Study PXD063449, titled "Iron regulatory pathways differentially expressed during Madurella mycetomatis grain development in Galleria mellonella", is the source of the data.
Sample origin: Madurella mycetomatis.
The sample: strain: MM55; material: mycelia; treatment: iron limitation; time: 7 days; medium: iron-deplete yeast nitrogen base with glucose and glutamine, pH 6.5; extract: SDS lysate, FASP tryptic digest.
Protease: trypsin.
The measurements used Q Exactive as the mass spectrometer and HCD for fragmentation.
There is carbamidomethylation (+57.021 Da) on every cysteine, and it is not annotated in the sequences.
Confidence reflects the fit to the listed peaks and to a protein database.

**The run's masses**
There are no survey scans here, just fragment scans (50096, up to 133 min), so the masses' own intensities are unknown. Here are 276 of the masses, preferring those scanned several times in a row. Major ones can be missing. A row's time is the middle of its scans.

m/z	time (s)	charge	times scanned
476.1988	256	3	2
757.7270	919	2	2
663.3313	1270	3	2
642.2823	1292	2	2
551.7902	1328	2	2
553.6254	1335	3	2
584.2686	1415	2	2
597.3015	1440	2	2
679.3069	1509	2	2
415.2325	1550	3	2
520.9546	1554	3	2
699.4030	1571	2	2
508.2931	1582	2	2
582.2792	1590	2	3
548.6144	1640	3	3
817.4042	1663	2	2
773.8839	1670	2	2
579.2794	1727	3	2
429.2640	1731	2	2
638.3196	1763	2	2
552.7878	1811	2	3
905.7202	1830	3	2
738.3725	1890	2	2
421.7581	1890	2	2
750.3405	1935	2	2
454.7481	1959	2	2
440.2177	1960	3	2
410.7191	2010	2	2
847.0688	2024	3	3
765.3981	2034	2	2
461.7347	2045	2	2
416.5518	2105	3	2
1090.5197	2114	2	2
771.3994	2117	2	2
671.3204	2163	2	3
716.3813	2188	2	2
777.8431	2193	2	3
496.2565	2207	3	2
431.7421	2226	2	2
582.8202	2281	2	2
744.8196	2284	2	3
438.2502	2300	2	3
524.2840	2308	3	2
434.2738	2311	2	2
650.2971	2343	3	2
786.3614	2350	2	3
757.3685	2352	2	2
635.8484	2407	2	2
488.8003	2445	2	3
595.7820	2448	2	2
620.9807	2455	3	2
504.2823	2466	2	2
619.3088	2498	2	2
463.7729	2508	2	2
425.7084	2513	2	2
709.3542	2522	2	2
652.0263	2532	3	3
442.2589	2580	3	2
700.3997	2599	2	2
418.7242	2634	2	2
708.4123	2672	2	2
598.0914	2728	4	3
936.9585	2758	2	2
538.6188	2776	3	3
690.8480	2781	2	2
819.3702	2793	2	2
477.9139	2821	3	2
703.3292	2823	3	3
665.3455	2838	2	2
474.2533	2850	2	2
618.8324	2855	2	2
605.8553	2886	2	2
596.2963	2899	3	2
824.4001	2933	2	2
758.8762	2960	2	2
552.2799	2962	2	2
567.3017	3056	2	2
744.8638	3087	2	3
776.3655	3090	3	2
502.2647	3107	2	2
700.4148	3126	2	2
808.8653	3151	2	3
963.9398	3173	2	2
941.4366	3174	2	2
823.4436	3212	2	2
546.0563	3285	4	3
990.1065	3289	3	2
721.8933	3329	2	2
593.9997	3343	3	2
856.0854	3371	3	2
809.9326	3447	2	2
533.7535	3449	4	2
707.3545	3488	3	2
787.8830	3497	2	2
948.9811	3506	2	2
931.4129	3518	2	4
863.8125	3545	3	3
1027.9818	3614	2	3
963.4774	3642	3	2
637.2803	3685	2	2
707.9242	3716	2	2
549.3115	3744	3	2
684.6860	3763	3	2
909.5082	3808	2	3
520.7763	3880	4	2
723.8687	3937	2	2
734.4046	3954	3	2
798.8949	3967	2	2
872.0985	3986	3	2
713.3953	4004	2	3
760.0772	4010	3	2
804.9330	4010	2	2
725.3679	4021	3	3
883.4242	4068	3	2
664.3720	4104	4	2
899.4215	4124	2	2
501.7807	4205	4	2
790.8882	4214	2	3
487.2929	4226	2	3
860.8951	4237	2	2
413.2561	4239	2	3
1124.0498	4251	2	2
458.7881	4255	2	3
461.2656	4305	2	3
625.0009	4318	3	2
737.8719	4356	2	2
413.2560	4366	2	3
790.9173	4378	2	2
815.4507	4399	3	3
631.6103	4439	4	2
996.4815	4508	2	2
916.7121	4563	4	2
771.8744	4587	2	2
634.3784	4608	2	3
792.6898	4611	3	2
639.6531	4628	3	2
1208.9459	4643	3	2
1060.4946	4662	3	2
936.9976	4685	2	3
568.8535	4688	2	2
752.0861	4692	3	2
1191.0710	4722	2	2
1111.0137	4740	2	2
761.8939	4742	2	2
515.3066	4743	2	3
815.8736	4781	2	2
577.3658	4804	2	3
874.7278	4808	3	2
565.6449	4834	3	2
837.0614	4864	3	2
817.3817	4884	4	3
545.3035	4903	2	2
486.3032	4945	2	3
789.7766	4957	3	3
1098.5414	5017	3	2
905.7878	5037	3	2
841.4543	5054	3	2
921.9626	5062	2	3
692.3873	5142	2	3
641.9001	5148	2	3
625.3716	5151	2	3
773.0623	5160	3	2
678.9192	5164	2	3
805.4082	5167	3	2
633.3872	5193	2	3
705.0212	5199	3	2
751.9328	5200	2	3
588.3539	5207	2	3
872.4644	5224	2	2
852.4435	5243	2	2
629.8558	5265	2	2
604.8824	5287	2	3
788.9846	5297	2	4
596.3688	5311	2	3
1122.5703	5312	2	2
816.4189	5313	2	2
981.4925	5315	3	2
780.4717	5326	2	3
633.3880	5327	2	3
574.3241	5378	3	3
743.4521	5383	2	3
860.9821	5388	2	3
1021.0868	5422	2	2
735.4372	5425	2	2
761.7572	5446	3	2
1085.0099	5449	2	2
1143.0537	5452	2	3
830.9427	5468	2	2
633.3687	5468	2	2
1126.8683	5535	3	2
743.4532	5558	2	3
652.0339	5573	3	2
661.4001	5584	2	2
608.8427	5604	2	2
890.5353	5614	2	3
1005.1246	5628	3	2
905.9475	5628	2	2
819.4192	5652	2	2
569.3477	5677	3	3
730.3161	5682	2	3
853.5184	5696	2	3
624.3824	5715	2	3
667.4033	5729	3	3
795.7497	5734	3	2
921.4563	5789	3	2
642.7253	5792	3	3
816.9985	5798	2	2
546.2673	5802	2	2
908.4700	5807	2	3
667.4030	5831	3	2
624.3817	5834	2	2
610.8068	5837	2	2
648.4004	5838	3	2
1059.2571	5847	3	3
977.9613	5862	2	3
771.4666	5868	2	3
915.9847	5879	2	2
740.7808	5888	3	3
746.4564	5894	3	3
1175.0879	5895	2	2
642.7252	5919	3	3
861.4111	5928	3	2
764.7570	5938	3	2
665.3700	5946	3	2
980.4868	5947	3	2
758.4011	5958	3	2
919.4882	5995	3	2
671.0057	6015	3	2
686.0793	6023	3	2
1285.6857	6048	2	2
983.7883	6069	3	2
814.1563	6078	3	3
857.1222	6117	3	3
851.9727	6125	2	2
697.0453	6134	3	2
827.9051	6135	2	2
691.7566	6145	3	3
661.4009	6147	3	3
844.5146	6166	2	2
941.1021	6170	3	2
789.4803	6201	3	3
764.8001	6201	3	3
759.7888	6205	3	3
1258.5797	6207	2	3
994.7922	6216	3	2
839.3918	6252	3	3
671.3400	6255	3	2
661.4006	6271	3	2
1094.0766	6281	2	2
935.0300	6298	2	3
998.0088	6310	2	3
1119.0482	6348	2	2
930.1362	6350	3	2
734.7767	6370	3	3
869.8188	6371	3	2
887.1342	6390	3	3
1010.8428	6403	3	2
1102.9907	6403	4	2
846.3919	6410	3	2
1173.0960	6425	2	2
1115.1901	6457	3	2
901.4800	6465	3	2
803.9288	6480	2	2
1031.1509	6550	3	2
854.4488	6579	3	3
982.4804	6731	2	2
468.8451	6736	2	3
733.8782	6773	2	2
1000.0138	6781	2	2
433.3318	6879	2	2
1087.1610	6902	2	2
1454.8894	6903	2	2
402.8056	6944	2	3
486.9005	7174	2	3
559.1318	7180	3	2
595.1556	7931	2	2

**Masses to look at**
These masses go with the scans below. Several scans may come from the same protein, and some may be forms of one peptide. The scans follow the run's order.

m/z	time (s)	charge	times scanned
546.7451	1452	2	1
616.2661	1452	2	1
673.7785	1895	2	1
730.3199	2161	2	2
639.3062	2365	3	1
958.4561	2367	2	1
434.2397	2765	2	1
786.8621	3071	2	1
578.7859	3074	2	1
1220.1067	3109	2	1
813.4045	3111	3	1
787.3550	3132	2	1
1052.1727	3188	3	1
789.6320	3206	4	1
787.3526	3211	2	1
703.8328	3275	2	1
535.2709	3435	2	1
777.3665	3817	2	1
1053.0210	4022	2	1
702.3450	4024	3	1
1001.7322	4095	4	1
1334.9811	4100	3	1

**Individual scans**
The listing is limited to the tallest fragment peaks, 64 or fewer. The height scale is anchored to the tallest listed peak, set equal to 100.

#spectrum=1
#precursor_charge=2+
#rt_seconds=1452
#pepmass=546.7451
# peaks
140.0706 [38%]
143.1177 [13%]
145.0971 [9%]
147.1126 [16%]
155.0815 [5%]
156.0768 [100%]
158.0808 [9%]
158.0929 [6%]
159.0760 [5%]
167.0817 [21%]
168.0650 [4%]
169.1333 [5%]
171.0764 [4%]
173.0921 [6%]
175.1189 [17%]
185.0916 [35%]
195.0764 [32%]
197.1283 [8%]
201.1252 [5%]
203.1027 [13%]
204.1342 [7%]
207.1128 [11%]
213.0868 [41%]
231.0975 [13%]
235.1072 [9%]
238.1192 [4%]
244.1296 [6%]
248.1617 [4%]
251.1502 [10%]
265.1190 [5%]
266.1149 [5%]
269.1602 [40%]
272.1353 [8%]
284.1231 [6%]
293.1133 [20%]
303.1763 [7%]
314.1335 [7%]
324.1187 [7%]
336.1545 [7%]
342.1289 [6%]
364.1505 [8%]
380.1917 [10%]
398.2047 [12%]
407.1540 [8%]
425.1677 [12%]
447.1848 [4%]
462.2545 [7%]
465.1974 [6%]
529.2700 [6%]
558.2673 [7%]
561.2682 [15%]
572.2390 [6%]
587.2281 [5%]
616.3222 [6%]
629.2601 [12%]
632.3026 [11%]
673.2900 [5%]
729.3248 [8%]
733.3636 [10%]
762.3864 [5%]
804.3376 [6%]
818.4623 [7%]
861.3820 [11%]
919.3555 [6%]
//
Labelled peaks: {"156.0768": "y1+", "203.1027": "a2+", "213.0868": "b2-H2O+", "231.0975": "b2+", "251.1502": "y2-H2O+", "269.1602": "y2+", "272.1353": "y4-H2O++", "336.1545": "int. TAY", "342.1289": "b3-H2O+", "364.1505": "int. AYE", "380.1917": "y3-H2O+", "398.2047": "y3+", "465.1974": "int. ETAY", "561.2682": "y4+", "632.3026": "y5+", "733.3636": "y6+"}
Peptide candidates: {"ETETAYELH": "very high"}
Protein: 30 kDa heat shock protein (MMYC01_201036, A0A175WDG0)

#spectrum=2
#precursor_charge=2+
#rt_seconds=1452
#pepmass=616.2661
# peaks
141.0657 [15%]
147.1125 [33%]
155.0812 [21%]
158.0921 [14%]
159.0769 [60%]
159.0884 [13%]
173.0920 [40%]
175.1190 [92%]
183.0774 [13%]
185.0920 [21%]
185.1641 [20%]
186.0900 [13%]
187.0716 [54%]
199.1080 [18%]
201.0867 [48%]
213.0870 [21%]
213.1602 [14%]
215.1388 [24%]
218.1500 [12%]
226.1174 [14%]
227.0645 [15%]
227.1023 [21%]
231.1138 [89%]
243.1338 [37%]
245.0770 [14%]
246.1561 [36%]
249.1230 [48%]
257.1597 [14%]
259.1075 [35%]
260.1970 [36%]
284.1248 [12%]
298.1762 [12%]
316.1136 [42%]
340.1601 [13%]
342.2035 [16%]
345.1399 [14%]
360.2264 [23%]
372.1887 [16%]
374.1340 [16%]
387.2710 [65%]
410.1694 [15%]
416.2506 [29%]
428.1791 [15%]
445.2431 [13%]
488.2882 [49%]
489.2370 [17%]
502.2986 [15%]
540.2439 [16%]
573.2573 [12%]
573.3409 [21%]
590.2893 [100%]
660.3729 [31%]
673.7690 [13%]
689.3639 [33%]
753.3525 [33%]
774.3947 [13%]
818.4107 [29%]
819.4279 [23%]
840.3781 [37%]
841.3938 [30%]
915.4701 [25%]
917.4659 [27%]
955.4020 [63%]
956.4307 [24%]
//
Labelled peaks: {"158.0921": "y1-NH3+", "175.1190": "y1+", "246.1561": "y2+", "249.1230": "a2+", "259.1075": "b2-H2O+", "345.1399": "int. TNE", "374.1340": "b3-H2O+", "489.2370": "y4+", "573.2573": "y5-NH3+", "590.2893": "y5+", "753.3525": "y6+", "840.3781": "y7+"}
Peptide candidates: {"EFDSYTNEAR": "very high"}
Protein: 30 kDa heat shock protein (MMYC01_201036, A0A175WDG0)

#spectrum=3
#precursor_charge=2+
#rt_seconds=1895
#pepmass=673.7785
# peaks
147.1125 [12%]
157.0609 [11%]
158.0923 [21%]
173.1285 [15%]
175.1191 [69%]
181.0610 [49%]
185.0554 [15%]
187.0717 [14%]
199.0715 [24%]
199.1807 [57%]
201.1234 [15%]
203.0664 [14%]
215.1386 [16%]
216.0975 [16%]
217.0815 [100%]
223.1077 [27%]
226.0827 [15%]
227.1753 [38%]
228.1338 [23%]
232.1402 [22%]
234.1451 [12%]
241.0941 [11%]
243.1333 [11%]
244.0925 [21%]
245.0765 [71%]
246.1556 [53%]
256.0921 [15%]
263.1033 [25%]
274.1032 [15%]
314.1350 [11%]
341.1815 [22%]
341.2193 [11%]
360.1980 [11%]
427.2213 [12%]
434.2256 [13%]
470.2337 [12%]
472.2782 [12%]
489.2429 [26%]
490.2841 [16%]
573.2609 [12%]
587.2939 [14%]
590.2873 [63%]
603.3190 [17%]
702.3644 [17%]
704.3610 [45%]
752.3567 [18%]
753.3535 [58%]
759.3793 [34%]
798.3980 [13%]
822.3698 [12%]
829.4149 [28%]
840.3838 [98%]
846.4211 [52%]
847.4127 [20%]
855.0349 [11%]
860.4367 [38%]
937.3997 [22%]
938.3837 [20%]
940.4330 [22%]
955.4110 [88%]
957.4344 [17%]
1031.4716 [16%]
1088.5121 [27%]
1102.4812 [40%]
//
Relative to scan 2, the neutral mass is about 115.02 Da heavier. The peaks in common include that scan's y1+, y2+, y4+, y5+, y6+ and y7+.
Labelled peaks: {"158.0923": "y1-NH3+", "175.1191": "y1+", "185.0554": "int. DS-H2O", "203.0664": "int. DS", "216.0975": "int. TN", "217.0815": "a2+", "226.0827": "int. NE-H2O", "244.0925": "int. NE", "245.0765": "b2+", "246.1556": "y2+", "263.1033": "int. FD", "489.2429": "y4+", "573.2609": "y5-NH3+", "590.2873": "y5+", "753.3535": "y6+", "822.3698": "y7-H2O+", "840.3838": "y7+", "937.3997": "y8-H2O+", "938.3837": "y8-NH3+", "955.4110": "y8+", "1102.4812": "y9+"}
Peptide candidates: {"DEFDSYTNEAR": "very high"}
Protein: 30 kDa heat shock protein (MMYC01_201036, A0A175WDG0)

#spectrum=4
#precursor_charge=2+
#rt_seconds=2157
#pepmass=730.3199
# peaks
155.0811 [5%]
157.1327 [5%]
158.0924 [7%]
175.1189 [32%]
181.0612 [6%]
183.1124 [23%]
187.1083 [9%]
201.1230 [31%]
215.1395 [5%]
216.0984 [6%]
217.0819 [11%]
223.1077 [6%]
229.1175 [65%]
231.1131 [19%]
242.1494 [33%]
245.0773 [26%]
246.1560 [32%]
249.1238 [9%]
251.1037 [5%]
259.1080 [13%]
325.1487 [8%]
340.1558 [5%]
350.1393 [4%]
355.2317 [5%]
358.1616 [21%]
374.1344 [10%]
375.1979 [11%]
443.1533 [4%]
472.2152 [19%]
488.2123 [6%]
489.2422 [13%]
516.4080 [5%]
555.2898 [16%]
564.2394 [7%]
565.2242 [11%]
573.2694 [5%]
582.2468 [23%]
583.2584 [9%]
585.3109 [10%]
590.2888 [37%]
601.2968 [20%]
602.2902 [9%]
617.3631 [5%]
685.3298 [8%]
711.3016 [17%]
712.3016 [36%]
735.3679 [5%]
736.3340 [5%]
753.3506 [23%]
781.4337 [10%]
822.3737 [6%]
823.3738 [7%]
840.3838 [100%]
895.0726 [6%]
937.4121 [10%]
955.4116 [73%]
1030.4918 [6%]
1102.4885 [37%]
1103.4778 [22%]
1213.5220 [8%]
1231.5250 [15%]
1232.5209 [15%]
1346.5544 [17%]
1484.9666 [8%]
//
Against scan 3, the neutral mass is about 113.08 Da heavier. Recurring here: that scan's y1+, y2+, y4+, y5+, y6+, y7+, y8+ and y9+. Shifted by that mass: scan 3's b2+ to 358.1616 (b3+ here).
Labelled peaks: {"158.0924": "y1-NH3+", "175.1189": "y1+", "201.1230": "a2+", "216.0984": "int. TN", "217.0819": "int. DE-CO", "223.1077": "int. SY-CO", "229.1175": "b2+", "245.0773": "int. DE", "246.1560": "y2+", "251.1037": "int. SY", "358.1616": "b3+", "375.1979": "y3+", "472.2152": "y4-NH3+", "489.2422": "y4+", "573.2694": "y5-NH3+", "590.2888": "y5+", "736.3340": "y6-NH3+", "753.3506": "y6+", "822.3737": "y7-H2O+", "840.3838": "y7+", "937.4121": "y8-H2O+", "955.4116": "y8+", "1102.4885": "y9+", "1213.5220": "y10-H2O+", "1231.5250": "y10+", "1232.5209": "y10+ isotope", "1346.5544": "y11+"}
Peptide candidates: {"LDEFDSYTNEAR": "very high"}
Protein: 30 kDa heat shock protein (MMYC01_201036, A0A175WDG0)

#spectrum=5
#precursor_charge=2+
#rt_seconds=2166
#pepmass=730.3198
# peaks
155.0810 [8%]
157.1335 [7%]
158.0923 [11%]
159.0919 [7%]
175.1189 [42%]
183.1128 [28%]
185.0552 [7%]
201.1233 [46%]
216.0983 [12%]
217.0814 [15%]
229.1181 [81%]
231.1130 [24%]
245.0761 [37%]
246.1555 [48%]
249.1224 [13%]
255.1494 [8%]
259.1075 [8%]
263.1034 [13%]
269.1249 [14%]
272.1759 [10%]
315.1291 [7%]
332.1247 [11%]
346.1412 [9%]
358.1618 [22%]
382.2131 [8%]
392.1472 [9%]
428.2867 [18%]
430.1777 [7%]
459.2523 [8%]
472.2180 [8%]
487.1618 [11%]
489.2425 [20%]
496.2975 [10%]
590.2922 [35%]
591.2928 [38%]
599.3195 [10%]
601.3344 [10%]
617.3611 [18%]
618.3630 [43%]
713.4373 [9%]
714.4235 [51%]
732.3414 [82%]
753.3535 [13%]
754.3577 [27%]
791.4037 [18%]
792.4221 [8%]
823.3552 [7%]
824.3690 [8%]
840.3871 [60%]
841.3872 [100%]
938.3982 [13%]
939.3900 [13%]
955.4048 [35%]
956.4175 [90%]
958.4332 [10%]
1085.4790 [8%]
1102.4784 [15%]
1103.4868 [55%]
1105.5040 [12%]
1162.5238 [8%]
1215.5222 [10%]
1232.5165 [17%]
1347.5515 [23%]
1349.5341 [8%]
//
Same precursor as scan 4 and at about the same time. Shared peaks include that scan's y1+, y2+, y4+, y5+, y6+, y7+, y8+ and y9+.
Labelled peaks: {"158.0923": "y1-NH3+", "175.1189": "y1+", "201.1233": "a2+", "229.1181": "b2+", "246.1555": "y2+", "315.1291": "int. NEA", "358.1618": "b3+", "392.1472": "int. DEF", "472.2180": "y4-NH3+", "489.2425": "y4+", "590.2922": "y5+", "753.3535": "y6+", "823.3552": "y7-NH3+", "840.3871": "y7+", "938.3982": "y8-NH3+", "955.4048": "y8+", "1102.4784": "y9+"}
Peptide candidates: {"LDEFDSYTNEAR": "very high"}
Protein: 30 kDa heat shock protein (MMYC01_201036, A0A175WDG0)

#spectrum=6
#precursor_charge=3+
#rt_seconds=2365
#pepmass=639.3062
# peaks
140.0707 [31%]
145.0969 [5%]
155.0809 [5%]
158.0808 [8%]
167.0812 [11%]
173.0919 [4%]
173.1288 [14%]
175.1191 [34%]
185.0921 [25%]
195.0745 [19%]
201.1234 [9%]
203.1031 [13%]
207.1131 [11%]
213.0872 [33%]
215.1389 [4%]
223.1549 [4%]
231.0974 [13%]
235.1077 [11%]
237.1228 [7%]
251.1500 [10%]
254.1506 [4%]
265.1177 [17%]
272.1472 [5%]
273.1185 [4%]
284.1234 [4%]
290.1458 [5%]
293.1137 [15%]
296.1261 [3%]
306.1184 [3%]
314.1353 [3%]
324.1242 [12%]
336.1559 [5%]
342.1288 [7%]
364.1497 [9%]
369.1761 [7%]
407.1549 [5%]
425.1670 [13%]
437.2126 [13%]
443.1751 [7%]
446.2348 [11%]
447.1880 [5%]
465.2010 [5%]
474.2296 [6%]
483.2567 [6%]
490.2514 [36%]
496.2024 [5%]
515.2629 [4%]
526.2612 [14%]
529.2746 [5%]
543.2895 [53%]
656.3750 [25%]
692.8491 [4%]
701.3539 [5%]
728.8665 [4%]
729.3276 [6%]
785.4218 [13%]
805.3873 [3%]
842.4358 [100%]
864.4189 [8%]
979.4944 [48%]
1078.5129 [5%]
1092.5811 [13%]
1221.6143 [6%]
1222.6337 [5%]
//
Relative to scan 1, this peptide measures about 823.42 Da heavier. The peaks in common include that scan's b2+. Shifted by that mass: that scan's y1+ to 979.4944 (y9+ here), y2+ to 1092.5811 (y10+ here), y3+ to 1221.6143 (y11+ here).
Labelled peaks: {"145.0969": "int. TA-CO", "155.0809": "int. PG", "173.0919": "int. TA", "175.1191": "y1+", "203.1031": "a2+", "207.1131": "int. AY-CO", "213.0872": "b2-H2O+", "223.1549": "int. LH-CO", "231.0974": "b2+", "235.1077": "int. AY", "251.1500": "int. LH", "254.1506": "int. PGV", "265.1177": "int. YE-CO", "272.1472": "y5++", "273.1185": "y2-NH3+", "290.1458": "y2+", "293.1137": "int. YE", "336.1559": "int. TAY", "342.1288": "b3-H2O+", "364.1497": "int. AYE", "369.1761": "int. PGVD", "437.2126": "int. ELHG", "443.1751": "b4-H2O+", "446.2348": "y4+", "465.2010": "int. ETAY", "490.2514": "y9++", "526.2612": "y5-NH3+", "543.2895": "y5+", "656.3750": "y6+", "692.8491": "y12++", "785.4218": "y7+", "842.4358": "y8+", "979.4944": "y9+", "1092.5811": "y10+", "1221.6143": "y11+"}
Peptide candidates: {"ETETAYELHGELPGVDR": "very high"}
Protein: 30 kDa heat shock protein (MMYC01_201036, A0A175WDG0)

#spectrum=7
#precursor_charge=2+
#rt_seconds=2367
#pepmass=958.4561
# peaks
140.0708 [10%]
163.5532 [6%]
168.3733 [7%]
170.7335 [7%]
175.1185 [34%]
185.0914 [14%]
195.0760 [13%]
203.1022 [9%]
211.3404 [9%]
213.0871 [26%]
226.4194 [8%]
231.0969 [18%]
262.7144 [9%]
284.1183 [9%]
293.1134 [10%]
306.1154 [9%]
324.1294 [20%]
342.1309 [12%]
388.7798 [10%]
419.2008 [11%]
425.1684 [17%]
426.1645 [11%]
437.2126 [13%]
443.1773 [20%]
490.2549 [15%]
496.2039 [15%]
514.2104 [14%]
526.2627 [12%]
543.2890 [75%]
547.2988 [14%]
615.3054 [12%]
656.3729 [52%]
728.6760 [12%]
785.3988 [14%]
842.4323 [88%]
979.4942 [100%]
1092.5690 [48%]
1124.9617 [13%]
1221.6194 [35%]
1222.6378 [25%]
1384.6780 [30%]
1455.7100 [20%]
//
Same neutral mass as scan 6, at another charge and at about the same time. Recurring here: scan 6's y1+, y5+, y6+, y8+, y9+, y9++, y10+ and y11+.
Labelled peaks: {"175.1185": "y1+", "203.1022": "a2+", "213.0871": "b2-H2O+", "231.0969": "b2+", "293.1134": "int. YE", "324.1294": "int. HGE", "342.1309": "b3-H2O+", "437.2126": "int. ELHG", "443.1773": "b4-H2O+", "490.2549": "y9++", "514.2104": "b5-H2O+", "526.2627": "y5-NH3+", "543.2890": "y5+", "656.3729": "y6+", "842.4323": "y8+", "979.4942": "y9+", "1092.5690": "y10+", "1221.6194": "y11+", "1384.6780": "y12+", "1455.7100": "y13+"}
Peptide candidates: {"ETETAYELHGELPGVDR": "very high"}
Protein: 30 kDa heat shock protein (MMYC01_201036, A0A175WDG0)

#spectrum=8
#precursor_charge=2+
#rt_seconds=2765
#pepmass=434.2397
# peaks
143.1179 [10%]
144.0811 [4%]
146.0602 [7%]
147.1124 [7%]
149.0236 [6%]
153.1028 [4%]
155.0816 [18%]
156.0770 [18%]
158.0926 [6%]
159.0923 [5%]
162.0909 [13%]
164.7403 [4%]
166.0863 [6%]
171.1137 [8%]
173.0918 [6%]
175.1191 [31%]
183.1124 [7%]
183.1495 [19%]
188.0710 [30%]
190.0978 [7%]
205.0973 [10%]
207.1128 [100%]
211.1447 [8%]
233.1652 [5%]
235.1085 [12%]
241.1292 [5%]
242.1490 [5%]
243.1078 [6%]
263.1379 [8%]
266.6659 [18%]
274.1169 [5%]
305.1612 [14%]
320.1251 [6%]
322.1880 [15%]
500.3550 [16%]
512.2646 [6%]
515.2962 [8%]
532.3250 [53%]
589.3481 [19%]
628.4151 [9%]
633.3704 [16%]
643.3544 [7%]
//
Labelled peaks: {"158.0926": "y1-NH3+", "175.1191": "y1+", "183.1495": "int. PL-CO", "207.1128": "a2+", "211.1447": "int. PL", "235.1085": "b2+", "266.6659": "y4++", "305.1612": "y2-NH3+", "322.1880": "y2+", "515.2962": "y4-NH3+", "532.3250": "y4+", "633.3704": "y5+"}
Peptide candidates: {"SFTPLFR": "high"}
Protein: 30 kDa heat shock protein (MMYC01_201036, A0A175WDG0)

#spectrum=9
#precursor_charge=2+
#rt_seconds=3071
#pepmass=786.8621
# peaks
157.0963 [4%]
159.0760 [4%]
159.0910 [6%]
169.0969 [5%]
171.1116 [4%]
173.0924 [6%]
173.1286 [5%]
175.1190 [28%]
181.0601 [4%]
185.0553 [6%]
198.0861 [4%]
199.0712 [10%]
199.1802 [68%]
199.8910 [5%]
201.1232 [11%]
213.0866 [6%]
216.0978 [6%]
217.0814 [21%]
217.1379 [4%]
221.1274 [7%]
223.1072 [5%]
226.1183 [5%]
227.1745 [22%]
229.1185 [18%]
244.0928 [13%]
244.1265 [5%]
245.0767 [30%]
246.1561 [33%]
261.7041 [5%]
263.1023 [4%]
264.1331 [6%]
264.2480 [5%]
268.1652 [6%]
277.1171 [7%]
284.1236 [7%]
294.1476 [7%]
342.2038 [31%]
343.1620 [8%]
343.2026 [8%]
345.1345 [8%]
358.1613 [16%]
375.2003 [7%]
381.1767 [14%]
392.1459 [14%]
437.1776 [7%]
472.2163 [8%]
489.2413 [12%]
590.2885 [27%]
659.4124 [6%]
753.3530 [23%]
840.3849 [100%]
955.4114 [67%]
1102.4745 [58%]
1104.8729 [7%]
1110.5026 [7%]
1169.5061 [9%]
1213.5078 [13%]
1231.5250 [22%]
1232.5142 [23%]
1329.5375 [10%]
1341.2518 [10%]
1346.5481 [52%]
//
Compared with scan 4, the neutral mass is about 113.08 Da heavier. Recurring here: scan 4's y4+, y5+, y6+, y7+, y8+, y9+, y10+ and y11+. Moved by the same mass: scan 4's b2+ to 342.2038 (b3+ here).
Labelled peaks: {"175.1190": "y1+", "198.0861": "int. TN-H2O", "199.1802": "a2+", "201.1232": "int. LD-CO", "216.0978": "int. TN", "217.0814": "int. DE-CO", "227.1745": "b2+", "229.1185": "int. LD", "244.0928": "int. NE", "245.0767": "int. DE", "246.1561": "y2+", "263.1023": "int. FD", "277.1171": "int. EF", "342.2038": "b3+", "358.1613": "int. LDE", "375.2003": "y3+", "392.1459": "int. DEF", "472.2163": "y4-NH3+", "489.2413": "y4+", "590.2885": "y5+", "753.3530": "y6+", "840.3849": "y7+", "955.4114": "y8+", "1102.4745": "y9+", "1213.5078": "y10-H2O+", "1231.5250": "y10+", "1346.5481": "y11+"}
Peptide candidates: {"LLDEFDSYTNEAR": "very high"}
Protein: 30 kDa heat shock protein (MMYC01_201036, A0A175WDG0)

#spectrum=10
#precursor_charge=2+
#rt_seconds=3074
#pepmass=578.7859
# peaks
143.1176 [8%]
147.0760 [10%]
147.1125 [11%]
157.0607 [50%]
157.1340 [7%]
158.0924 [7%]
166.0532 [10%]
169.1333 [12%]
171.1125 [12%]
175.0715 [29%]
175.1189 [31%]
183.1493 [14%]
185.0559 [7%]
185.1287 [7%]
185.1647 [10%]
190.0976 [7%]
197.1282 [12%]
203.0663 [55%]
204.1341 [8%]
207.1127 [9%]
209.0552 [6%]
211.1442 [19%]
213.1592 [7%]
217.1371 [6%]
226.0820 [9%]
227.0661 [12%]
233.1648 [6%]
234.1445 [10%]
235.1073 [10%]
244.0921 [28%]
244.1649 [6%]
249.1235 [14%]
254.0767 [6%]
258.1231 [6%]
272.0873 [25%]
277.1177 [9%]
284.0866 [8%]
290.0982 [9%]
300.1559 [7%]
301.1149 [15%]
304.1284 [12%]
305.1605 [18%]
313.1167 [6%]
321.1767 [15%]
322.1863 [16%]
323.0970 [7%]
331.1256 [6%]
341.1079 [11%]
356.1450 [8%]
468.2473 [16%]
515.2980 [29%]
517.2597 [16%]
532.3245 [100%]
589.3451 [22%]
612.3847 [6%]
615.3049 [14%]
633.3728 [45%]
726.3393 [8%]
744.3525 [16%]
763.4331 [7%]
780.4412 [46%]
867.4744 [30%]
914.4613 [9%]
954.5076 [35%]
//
Against scan 8, the neutral mass is about 289.09 Da heavier. Shared peaks include that scan's y1+, y2+, y4+ and y5+.
Labelled peaks: {"158.0924": "y1-NH3+", "175.0715": "a2+", "175.1189": "y1+", "183.1493": "int. PL-CO", "185.0559": "b2-H2O+", "203.0663": "b2+", "207.1127": "int. SF-CO", "211.1442": "int. PL", "235.1073": "int. SF", "249.1235": "int. FT", "272.0873": "b3-H2O+", "290.0982": "b3+", "305.1605": "y2-NH3+", "322.1863": "y2+", "515.2980": "y4-NH3+", "532.3245": "y4+", "633.3728": "y5+", "780.4412": "y6+", "867.4744": "y7+", "954.5076": "y8+"}
Peptide candidates: {"SDSSFTPLFR": "very high"}
Protein: 30 kDa heat shock protein (MMYC01_201036, A0A175WDG0)

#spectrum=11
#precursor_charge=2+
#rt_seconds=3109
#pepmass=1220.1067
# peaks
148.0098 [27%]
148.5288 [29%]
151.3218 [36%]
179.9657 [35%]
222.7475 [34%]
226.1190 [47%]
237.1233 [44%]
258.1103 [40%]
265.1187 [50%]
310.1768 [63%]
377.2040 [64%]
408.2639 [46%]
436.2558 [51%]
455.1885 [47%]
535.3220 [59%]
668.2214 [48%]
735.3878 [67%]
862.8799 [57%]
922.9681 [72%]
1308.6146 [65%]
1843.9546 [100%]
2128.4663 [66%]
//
Labelled peaks: {"226.1190": "int. PAG", "237.1233": "a2+", "265.1187": "b2+", "377.2040": "y3+", "436.2558": "int. PPAGL", "535.3220": "int. PPAGLV", "735.3878": "y7+", "1308.6146": "y13+"}
Peptide candidates: {"TYTAGTPPAGLVEGGAQMSGTITEK with an M+2 precursor": "low"}
Protein: 30 kDa heat shock protein (MMYC01_201036, A0A175WDG0), if the peptide is right

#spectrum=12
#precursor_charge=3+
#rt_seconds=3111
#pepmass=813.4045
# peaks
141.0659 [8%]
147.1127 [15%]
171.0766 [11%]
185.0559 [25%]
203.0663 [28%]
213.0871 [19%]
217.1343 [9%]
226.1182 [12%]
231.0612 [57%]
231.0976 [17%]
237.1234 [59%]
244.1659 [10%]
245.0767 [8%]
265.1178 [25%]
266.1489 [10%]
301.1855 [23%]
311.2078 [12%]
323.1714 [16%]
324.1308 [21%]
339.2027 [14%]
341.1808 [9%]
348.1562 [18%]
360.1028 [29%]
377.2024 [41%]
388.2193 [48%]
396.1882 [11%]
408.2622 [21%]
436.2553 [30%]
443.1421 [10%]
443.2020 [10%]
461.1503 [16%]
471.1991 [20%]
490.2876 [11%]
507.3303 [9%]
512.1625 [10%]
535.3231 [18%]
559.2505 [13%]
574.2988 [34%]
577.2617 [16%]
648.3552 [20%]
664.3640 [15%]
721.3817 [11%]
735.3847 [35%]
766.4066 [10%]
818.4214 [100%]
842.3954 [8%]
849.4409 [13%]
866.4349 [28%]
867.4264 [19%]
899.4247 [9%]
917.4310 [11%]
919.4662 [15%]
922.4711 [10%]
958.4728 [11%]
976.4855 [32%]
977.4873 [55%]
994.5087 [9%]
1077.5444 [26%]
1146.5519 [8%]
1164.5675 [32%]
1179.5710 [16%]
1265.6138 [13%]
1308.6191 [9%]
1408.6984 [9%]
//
Labelled peaks: {"147.1127": "y1+", "226.1182": "int. PAG", "237.1234": "a2+", "265.1178": "b2+", "266.1489": "int. PPA", "323.1714": "int. PPAG", "339.2027": "int. PAGL", "348.1562": "b3-H2O+", "377.2024": "y3+", "436.2553": "int. PPAGL", "490.2876": "y4+", "535.3231": "int. PPAGLV", "574.2988": "y5-NH3+", "577.2617": "b6-H2O+", "648.3552": "y6+", "735.3847": "y7+", "842.3954": "b9-H2O+", "866.4349": "y8+", "899.4247": "b10-H2O+", "917.4310": "b10+", "976.4855": "y9-H2O+", "977.4873": "y9-H2O+ isotope", "1179.5710": "y12+", "1308.6191": "y13+"}
Peptide candidates: {"TYTAGTPPAGLVEGGAQMSGTITEK with an M+1 precursor": "high"}
Protein: 30 kDa heat shock protein (MMYC01_201036, A0A175WDG0)

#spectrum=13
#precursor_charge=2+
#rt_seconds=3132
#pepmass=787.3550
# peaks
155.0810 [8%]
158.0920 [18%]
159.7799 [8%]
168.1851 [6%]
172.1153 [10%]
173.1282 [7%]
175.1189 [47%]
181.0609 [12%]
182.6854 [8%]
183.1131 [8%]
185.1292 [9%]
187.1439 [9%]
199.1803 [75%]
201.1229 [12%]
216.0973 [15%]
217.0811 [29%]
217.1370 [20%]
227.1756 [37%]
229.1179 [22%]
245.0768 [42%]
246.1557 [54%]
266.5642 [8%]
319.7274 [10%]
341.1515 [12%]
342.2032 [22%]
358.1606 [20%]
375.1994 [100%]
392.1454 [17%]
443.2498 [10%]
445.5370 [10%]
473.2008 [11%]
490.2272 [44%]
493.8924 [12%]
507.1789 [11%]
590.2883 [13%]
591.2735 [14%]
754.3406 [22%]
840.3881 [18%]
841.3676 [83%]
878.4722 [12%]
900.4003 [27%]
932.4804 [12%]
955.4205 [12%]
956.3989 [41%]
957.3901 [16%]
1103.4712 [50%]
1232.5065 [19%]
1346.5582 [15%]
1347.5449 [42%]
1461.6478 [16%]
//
Compared with scan 9, the neutral mass is about 0.99 Da heavier. The peaks in common include scan 9's b2+, b3+, y1+, y2+ and y3+. Moved by the same mass: that scan's y4+ to 490.2272, y5+ to 591.2735, y6+ to 754.3406, y7+ to 841.3676, y8+ to 956.3989.
Labelled peaks: {"158.0920": "y1-NH3+", "175.1189": "y1+", "199.1803": "a2+", "201.1229": "int. LD-CO", "217.0811": "int. TN(deam)", "227.1756": "b2+", "229.1179": "int. LD", "245.0768": "int. DE", "246.1557": "y2+", "342.2032": "b3+", "358.1606": "int. LDE", "375.1994": "y3+", "392.1454": "int. DEF", "473.2008": "y4-NH3+", "490.2272": "y4+", "591.2735": "y5+", "754.3406": "y6+", "841.3676": "y7+", "956.3989": "y8+", "1103.4712": "y9+", "1232.5065": "y10+", "1347.5449": "y11+"}
Peptide candidates: {"LLDEFDSYTN(deam)EAR": "very high"}
Protein: 30 kDa heat shock protein (MMYC01_201036, A0A175WDG0)

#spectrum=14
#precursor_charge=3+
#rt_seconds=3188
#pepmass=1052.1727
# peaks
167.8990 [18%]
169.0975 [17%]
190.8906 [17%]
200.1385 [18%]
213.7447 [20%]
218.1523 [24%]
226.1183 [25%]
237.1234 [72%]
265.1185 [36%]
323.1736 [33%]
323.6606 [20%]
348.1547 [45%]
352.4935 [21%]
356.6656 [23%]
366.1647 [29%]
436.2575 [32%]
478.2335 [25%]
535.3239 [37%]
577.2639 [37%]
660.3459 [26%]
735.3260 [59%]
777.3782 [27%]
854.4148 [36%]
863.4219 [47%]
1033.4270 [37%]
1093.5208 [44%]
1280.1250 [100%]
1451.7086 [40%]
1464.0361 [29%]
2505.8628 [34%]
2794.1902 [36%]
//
Labelled peaks: {"169.0975": "int. PA", "200.1385": "y2-H2O+", "218.1523": "y2+", "226.1183": "int. PAG", "237.1234": "a2+", "265.1185": "b2+", "323.1736": "int. PPAG", "348.1547": "b3-H2O+", "366.1647": "b3+", "436.2575": "int. PPAGL", "478.2335": "y4+", "535.3239": "int. PPAGLV", "577.2639": "b6-H2O+", "735.3260": "y7+", "863.4219": "y8+", "1093.5208": "y10+", "1280.1250": "y26++", "1451.7086": "y14+"}
Peptide candidates: {"TYTAGTPPAGLVEGGAQMSGTITEKGEAEMAK with an M+1 precursor": "high"}
Protein: 30 kDa heat shock protein (MMYC01_201036, A0A175WDG0)

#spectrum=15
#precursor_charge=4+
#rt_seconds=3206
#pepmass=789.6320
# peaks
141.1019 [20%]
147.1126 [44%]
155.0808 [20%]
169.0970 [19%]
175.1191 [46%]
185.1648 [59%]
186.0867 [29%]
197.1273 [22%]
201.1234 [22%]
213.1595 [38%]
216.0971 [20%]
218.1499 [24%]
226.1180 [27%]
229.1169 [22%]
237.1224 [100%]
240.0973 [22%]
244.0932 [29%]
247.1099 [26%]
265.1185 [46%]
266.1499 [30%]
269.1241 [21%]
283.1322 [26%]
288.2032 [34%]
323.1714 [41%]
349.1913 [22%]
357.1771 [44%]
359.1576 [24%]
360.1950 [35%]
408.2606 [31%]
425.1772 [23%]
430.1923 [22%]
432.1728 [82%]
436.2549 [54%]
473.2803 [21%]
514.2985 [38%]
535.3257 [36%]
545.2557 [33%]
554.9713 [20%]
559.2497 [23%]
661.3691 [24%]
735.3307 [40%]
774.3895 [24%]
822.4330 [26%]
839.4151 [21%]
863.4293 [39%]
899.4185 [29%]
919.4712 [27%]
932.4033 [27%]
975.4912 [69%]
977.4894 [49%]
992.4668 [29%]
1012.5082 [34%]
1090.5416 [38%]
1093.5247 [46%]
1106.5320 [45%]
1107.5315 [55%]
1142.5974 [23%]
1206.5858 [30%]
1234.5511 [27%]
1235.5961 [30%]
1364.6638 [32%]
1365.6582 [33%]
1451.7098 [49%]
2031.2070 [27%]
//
Labelled peaks: {"147.1126": "y1+", "186.0867": "int. GGA", "201.1234": "y2-NH3+", "218.1499": "y2+", "226.1180": "int. PAG", "237.1224": "a2+", "244.0932": "int. EGG", "247.1099": "b2-H2O+", "265.1185": "b2+", "266.1499": "int. PPA", "323.1714": "int. PPAG", "349.1913": "y3+", "436.2549": "int. PPAGL", "535.3257": "int. PPAGLV", "735.3307": "y7+", "863.4293": "y8+", "899.4185": "b10-H2O+", "992.4668": "y9+", "1012.5082": "b11-H2O+", "1093.5247": "y10+", "1206.5858": "y11+", "1364.6638": "y13+", "1365.6582": "y13+ isotope", "1451.7098": "y14+"}
Peptide candidates: {"TYTAGTPPAGLVEGGAQMSGTITEKGEAEMAK with an M+2 precursor": "high"}
Protein: 30 kDa heat shock protein (MMYC01_201036, A0A175WDG0)

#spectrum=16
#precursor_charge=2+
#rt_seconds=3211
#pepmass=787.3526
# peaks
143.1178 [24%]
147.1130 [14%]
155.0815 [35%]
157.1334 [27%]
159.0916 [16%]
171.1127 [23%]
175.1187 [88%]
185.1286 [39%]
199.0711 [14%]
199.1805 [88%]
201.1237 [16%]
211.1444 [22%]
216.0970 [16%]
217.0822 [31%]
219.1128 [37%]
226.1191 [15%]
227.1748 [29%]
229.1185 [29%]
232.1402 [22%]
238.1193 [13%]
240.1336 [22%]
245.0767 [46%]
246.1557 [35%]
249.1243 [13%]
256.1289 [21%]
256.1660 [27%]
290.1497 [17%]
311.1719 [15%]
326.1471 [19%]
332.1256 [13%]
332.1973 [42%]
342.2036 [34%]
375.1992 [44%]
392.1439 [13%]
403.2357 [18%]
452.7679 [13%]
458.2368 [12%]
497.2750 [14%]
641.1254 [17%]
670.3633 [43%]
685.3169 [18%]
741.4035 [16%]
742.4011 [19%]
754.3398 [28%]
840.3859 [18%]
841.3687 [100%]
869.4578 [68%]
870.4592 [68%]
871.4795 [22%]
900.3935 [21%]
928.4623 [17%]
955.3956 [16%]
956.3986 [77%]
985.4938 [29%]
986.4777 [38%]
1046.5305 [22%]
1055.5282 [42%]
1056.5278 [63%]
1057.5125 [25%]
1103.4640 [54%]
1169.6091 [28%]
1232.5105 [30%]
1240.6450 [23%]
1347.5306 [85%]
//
The same precursor as scan 13. Shared peaks include scan 13's y2+, y3+, y6+, y7+, y8+, y9+, y10+ and y11+.
Labelled peaks: {"175.1187": "y1+", "199.1805": "a2+", "227.1748": "b2+", "246.1557": "y2+", "342.2036": "b3+", "375.1992": "y3+", "392.1439": "int. DEF", "754.3398": "y6+", "841.3687": "y7+", "956.3986": "y8+", "1103.4640": "y9+", "1232.5105": "y10+", "1347.5306": "y11+"}
Peptide candidates: {"LLDEFDSYTN(deam)EAR": "very high"}
Protein: 30 kDa heat shock protein (MMYC01_201036, A0A175WDG0)

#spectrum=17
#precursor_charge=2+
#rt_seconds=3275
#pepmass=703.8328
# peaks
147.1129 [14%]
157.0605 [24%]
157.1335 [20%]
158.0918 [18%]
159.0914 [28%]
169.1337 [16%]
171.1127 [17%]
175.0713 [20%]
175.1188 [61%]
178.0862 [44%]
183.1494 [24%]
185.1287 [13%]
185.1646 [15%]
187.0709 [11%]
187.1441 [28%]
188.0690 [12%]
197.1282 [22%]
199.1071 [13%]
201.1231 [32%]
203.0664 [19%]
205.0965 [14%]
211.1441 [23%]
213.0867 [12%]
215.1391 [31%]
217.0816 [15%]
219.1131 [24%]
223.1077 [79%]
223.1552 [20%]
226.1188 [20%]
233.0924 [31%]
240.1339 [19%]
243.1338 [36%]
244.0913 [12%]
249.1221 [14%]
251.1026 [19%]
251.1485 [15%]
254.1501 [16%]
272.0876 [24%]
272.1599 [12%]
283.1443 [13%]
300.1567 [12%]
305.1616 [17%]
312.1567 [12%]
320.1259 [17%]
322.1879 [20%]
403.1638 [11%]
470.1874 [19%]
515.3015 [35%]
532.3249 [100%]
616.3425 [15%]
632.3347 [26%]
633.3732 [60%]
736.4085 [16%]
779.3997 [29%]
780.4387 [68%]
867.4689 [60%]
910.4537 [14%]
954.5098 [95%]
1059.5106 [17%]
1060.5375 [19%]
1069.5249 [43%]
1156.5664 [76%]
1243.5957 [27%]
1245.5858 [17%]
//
Against scan 10, this peptide measures about 250.09 Da heavier. Shared peaks include scan 10's y1+, y2+, y4+, y5+, y6+, y7+ and y8+.
Labelled peaks: {"157.0605": "int. SS-H2O", "158.0918": "y1-NH3+", "171.1127": "int. TP-CO", "175.0713": "int. SS", "175.1188": "y1+", "183.1494": "int. PL-CO", "199.1071": "int. TP", "203.0664": "int. SD", "211.1441": "int. PL", "223.1077": "a2+", "233.0924": "b2-H2O+", "249.1221": "int. FT", "251.1026": "b2+", "305.1616": "y2-NH3+", "320.1259": "b3-H2O+", "322.1879": "y2+", "515.3015": "y4-NH3+", "532.3249": "y4+", "616.3425": "y5-NH3+", "633.3732": "y5+", "780.4387": "y6+", "867.4689": "y7+", "954.5098": "y8+", "1069.5249": "y9+", "1156.5664": "y10+", "1243.5957": "y11+"}
Peptide candidates: {"YSSDSSFTPLFR": "very high"}
Protein: 30 kDa heat shock protein (MMYC01_201036, A0A175WDG0)

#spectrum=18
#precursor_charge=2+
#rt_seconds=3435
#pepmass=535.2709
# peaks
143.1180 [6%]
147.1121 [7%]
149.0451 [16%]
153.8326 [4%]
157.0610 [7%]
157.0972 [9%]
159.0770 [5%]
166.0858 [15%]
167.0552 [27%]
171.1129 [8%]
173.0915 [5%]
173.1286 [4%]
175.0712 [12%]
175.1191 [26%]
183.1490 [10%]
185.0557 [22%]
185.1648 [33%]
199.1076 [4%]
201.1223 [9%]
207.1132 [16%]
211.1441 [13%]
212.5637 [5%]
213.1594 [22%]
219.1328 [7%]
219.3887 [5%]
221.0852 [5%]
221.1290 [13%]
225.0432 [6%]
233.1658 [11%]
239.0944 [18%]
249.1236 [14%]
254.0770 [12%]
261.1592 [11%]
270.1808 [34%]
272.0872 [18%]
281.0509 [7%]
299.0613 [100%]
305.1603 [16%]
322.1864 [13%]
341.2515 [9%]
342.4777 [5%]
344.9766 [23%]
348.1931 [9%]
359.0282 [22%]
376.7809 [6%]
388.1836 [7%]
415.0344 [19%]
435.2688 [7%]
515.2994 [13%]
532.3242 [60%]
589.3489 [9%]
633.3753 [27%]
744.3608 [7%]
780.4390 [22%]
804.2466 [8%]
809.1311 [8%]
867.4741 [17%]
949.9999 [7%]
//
Against scan 10, the neutral mass is about 87.03 Da lighter. Shared peaks include scan 10's y1+, y2+, y4+, y5+, y6+ and y7+.
Labelled peaks: {"175.0712": "a2+", "175.1191": "y1+", "185.0557": "b2-H2O+", "272.0872": "b3-H2O+", "305.1603": "y2-NH3+", "322.1864": "y2+", "435.2688": "y3+", "515.2994": "y4-NH3+", "532.3242": "y4+", "633.3753": "y5+", "780.4390": "y6+", "867.4741": "y7+"}
Peptide candidates: {"DSSFTPLFR": "very high"}
Protein: 30 kDa heat shock protein (MMYC01_201036, A0A175WDG0)

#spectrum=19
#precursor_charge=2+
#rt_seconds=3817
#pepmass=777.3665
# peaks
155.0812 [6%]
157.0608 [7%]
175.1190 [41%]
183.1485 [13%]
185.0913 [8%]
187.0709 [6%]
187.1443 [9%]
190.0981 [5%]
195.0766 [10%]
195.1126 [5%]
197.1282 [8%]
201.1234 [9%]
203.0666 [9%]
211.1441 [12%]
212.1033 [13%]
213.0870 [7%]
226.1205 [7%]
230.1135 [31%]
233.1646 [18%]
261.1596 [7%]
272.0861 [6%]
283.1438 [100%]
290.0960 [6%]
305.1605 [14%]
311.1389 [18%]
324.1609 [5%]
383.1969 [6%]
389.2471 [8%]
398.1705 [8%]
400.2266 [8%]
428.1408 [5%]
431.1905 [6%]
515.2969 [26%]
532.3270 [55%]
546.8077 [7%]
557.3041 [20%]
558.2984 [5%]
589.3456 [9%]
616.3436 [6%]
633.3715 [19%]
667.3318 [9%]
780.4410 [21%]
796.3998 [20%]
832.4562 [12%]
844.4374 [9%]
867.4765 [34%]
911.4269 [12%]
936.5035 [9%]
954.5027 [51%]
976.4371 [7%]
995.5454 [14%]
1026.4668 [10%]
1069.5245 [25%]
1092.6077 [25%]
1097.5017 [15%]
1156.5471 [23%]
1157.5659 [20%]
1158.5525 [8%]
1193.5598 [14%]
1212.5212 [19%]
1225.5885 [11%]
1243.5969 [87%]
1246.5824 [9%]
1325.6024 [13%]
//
Relative to scan 17, this peptide measures about 147.07 Da heavier. Shared peaks include that scan's y1+, y4+, y5+, y6+, y7+, y8+, y9+ and y11+. Shifted by that mass: that scan's b2+ to 398.1705 (b3+ here).
Labelled peaks: {"175.1190": "y1+", "183.1485": "int. PL-CO", "203.0666": "int. SD", "211.1441": "int. PL", "233.1646": "int. LF-CO", "261.1596": "int. LF", "272.0861": "int. SSD-H2O", "283.1438": "a2+", "290.0960": "int. SSD", "305.1605": "y2-NH3+", "311.1389": "b2+", "398.1705": "b3+", "515.2969": "y4-NH3+", "532.3270": "y4+", "616.3436": "y5-NH3+", "633.3715": "y5+", "780.4410": "y6+", "867.4765": "y7+", "936.5035": "y8-H2O+", "954.5027": "y8+", "1069.5245": "y9+", "1225.5885": "y11-H2O+", "1243.5969": "y11+"}
Peptide candidates: {"FYSSDSSFTPLFR": "very high"}
Protein: 30 kDa heat shock protein (MMYC01_201036, A0A175WDG0)

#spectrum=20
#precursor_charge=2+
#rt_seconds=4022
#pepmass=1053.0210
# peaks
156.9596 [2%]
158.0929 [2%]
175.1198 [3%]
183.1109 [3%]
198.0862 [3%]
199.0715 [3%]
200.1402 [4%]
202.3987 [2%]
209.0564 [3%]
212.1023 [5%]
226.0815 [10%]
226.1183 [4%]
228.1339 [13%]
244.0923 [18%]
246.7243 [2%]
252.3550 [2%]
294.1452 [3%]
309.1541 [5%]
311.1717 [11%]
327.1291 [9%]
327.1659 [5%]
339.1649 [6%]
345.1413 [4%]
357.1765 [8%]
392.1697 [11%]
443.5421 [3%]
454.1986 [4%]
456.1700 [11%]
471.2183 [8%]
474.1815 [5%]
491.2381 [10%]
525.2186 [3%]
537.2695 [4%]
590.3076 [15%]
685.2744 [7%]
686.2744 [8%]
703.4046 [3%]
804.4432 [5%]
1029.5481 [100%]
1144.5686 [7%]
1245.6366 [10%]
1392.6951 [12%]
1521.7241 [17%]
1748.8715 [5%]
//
Labelled peaks: {"158.0929": "y1-NH3+", "175.1198": "y1+", "200.1402": "int. NI-CO", "226.0815": "b2-H2O+", "226.1183": "int. PQ", "228.1339": "int. NI", "244.0923": "b2+", "309.1541": "int. PQT-H2O", "327.1659": "int. PQT", "339.1649": "b3-H2O+", "357.1765": "b3+", "392.1697": "y3+", "454.1986": "b4-NH3+", "471.2183": "b4+", "491.2381": "y4+", "590.3076": "y5+", "804.4432": "y7+", "1029.5481": "y9+", "1144.5686": "y10+", "1245.6366": "y11+", "1392.6951": "y12+", "1521.7241": "y13+", "1748.8715": "y15+"}
Peptide candidates: {"ENINIEFTDPQTIVVCGR": "very high"}
Protein: 30 kDa heat shock protein (MMYC01_201036, A0A175WDG0)

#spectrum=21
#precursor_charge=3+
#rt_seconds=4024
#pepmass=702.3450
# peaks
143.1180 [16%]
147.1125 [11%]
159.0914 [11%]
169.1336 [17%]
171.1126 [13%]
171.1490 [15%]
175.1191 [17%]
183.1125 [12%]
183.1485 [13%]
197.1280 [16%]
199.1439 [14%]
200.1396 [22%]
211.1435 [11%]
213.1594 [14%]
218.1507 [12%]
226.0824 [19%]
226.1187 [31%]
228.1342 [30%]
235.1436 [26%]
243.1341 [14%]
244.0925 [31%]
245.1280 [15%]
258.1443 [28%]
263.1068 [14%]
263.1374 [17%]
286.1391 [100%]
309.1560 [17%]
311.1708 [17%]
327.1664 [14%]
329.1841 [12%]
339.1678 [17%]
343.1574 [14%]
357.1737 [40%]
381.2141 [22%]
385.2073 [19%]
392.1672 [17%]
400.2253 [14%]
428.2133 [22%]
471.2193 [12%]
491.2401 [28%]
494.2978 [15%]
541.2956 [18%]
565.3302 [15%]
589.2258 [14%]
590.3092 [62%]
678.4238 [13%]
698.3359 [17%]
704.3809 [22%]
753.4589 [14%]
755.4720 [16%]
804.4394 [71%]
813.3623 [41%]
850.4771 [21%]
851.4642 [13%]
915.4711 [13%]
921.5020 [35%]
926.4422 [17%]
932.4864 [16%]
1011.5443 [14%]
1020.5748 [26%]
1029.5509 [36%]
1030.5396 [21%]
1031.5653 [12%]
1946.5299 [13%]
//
Same neutral mass as scan 20, in a different charge state and at about the same time. Recurring here: that scan's b3+, b4+, y1+, y3+, y4+, y5+, y7+ and y9+.
Labelled peaks: {"175.1191": "y1+", "226.0824": "b2-H2O+", "244.0925": "b2+", "309.1560": "int. PQT-H2O", "327.1664": "int. PQT", "329.1841": "a3+", "339.1678": "b3-H2O+", "357.1737": "b3+", "392.1672": "y3+", "471.2193": "b4+", "491.2401": "y4+", "590.3092": "y5+", "804.4394": "y7+", "915.4711": "y8-NH3+", "932.4864": "y8+", "1011.5443": "y9-H2O+", "1029.5509": "y9+"}
Peptide candidates: {"ENINIEFTDPQTIVVCGR": "high"}
Protein: 30 kDa heat shock protein (MMYC01_201036, A0A175WDG0)
Probable co-eluting peptide: DGIVVAGDIALYAK, charge 2, m/z 702.89; its peaks: y1+ 147.1125, y2+ 218.1507, b3+ 286.1391, y3+ 381.2141, b4+ 385.2073, y4+ 494.2978, y5+ 565.3302, y9+ 921.5020, y10+ 1020.5748

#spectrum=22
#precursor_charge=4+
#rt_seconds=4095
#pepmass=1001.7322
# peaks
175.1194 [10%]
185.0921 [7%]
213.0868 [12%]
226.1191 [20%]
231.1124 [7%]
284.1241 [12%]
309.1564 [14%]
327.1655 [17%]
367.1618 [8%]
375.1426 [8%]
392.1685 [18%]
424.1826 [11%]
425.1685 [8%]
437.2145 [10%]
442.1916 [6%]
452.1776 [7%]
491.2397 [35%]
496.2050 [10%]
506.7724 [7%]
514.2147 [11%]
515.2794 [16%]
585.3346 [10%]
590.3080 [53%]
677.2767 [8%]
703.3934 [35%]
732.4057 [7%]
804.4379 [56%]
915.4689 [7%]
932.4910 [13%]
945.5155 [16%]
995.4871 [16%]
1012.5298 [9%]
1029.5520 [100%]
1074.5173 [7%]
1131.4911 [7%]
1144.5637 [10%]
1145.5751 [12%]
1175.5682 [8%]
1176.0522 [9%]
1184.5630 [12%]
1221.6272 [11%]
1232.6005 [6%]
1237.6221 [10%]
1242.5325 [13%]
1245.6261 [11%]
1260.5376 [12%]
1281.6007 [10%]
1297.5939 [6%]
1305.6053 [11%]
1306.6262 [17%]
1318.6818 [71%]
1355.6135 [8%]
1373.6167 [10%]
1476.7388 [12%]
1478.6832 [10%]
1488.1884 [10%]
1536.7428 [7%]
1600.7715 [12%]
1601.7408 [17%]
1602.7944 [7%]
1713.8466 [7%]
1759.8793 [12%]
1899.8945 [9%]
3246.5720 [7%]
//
Labelled peaks: {"175.1194": "y1+", "213.0868": "b2-H2O+", "226.1191": "int. PQ", "309.1564": "int. PQT-H2O", "327.1655": "int. PQT", "375.1426": "y3-NH3+", "392.1685": "y3+", "437.2145": "int. ELHG", "442.1916": "int. TDPQ", "491.2397": "y4+", "506.7724": "y9-NH3++", "514.2147": "b5-H2O+", "515.2794": "y9++", "590.3080": "y5+", "677.2767": "b6-H2O+", "703.3934": "y6+", "804.4379": "y7+", "915.4689": "y8-NH3+", "932.4910": "y8+", "1012.5298": "y9-NH3+", "1029.5520": "y9+", "1131.4911": "b10+", "1144.5637": "y10+", "1145.5751": "y10+ isotope", "1175.5682": "b21-H2O++", "1176.0522": "b21-NH3++", "1184.5630": "b21++", "1232.6005": "b22-NH3++", "1242.5325": "b11-H2O+", "1245.6261": "y11+", "1260.5376": "b11+", "1305.6053": "b23++", "1306.6262": "y23-NH3++", "1355.6135": "b12-H2O+", "1373.6167": "b12+", "1478.6832": "b26-NH3++"}
Peptide candidates: {"ETETAYELHGELPGVDRENINIEFTDPQTIVVCGR with an M+2 precursor": "low", "ETETAYELHGELPGVDRENIN(deam)IEFTDPQTIVVCGR with an M+1 precursor": "very low", "ETETAYELHGELPGVDREN(deam)INIEFTDPQTIVVCGR with an M+1 precursor": "very low"}
Either deamidation, or the instrument picked a heavier isotope.
Protein: 30 kDa heat shock protein (MMYC01_201036, A0A175WDG0)

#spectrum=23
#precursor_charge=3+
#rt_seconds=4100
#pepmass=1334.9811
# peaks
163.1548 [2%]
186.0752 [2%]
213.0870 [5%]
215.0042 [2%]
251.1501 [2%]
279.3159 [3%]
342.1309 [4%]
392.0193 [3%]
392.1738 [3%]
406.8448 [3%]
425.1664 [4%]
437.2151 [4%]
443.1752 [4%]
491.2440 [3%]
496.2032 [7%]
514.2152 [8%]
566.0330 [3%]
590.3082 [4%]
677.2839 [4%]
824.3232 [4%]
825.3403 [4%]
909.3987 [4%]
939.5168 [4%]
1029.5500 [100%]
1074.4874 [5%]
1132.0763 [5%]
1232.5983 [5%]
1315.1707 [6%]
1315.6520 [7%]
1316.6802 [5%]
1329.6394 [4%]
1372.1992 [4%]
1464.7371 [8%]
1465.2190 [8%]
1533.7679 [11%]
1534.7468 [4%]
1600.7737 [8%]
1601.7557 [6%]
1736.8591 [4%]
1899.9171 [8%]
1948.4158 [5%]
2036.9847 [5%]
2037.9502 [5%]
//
Labelled peaks: {"213.0870": "b2-H2O+", "251.1501": "int. LH", "342.1309": "b3-H2O+", "392.1738": "y3+", "437.2151": "int. ELHG", "443.1752": "b4-H2O+", "491.2440": "y4+", "514.2152": "b5-H2O+", "590.3082": "y5+", "677.2839": "b6-H2O+", "824.3232": "b7+", "1029.5500": "y9+", "1074.4874": "b9+", "1232.5983": "b22-H2O++", "1315.6520": "y23++", "1372.1992": "y24++", "1465.2190": "y26++", "1533.7679": "y27++"}
Peptide candidates: {"ETETAYELHGELPGVDREN(deam)INIEFTDPQTIVVCGR": "very low", "ETETAYELHGELPGVDRENIN(deam)IEFTDPQTIVVCGR": "very low", "ETETAYELHGELPGVDRENINIEFTDPQTIVVCGR with an M+1 precursor": "very low"}
Either deamidation, or the instrument picked a heavier isotope.
Protein: 30 kDa heat shock protein (MMYC01_201036, A0A175WDG0)

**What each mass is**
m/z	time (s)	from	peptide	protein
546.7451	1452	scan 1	ETETAYELH	30 kDa heat shock protein (A0A175WDG0)
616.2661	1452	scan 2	EFDSYTNEAR	30 kDa heat shock protein (A0A175WDG0)
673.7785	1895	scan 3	DEFDSYTNEAR	30 kDa heat shock protein (A0A175WDG0)
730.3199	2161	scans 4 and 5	LDEFDSYTNEAR	30 kDa heat shock protein (A0A175WDG0)
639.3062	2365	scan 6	ETETAYELHGELPGVDR	30 kDa heat shock protein (A0A175WDG0)
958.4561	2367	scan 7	ETETAYELHGELPGVDR	30 kDa heat shock protein (A0A175WDG0)
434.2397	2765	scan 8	SFTPLFR	30 kDa heat shock protein (A0A175WDG0)
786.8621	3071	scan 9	LLDEFDSYTNEAR	30 kDa heat shock protein (A0A175WDG0)
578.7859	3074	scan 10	SDSSFTPLFR	30 kDa heat shock protein (A0A175WDG0)
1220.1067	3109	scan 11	TYTAGTPPAGLVEGGAQMSGTITEK with an M+2 precursor (uncertain)	30 kDa heat shock protein (A0A175WDG0), if the peptide is right
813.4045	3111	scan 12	TYTAGTPPAGLVEGGAQMSGTITEK with an M+1 precursor	30 kDa heat shock protein (A0A175WDG0)
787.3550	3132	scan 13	LLDEFDSYTN(deam)EAR	30 kDa heat shock protein (A0A175WDG0)
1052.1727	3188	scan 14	TYTAGTPPAGLVEGGAQMSGTITEKGEAEMAK with an M+1 precursor	30 kDa heat shock protein (A0A175WDG0)
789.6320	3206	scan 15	TYTAGTPPAGLVEGGAQMSGTITEKGEAEMAK with an M+2 precursor	30 kDa heat shock protein (A0A175WDG0)
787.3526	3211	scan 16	LLDEFDSYTN(deam)EAR	30 kDa heat shock protein (A0A175WDG0)
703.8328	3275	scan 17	YSSDSSFTPLFR	30 kDa heat shock protein (A0A175WDG0)
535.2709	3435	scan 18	DSSFTPLFR	30 kDa heat shock protein (A0A175WDG0)
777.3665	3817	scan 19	FYSSDSSFTPLFR	30 kDa heat shock protein (A0A175WDG0)
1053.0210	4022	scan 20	ENINIEFTDPQTIVVCGR	30 kDa heat shock protein (A0A175WDG0)
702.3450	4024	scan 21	ENINIEFTDPQTIVVCGR	30 kDa heat shock protein (A0A175WDG0)
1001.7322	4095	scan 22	ETETAYELHGELPGVDRENINIEFTDPQTIVVCGR with an M+2 precursor (uncertain)	30 kDa heat shock protein (A0A175WDG0)
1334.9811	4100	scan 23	ETETAYELHGELPGVDREN(deam)INIEFTDPQTIVVCGR (uncertain)	30 kDa heat shock protein (A0A175WDG0)

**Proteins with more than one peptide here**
- Scans 1, 2, 3, 4, 5, 6, 7, 8, 9, 10, 12, 13, 14, 15, 16, 17, 18, 19, 20, 21, 22 and 23: 15 peptides of 30 kDa heat shock protein (MMYC01_201036, A0A175WDG0). These scans cover residues 8-33, 58-92 and 96-127 of its 207 residues. Scan 11 may belong here too.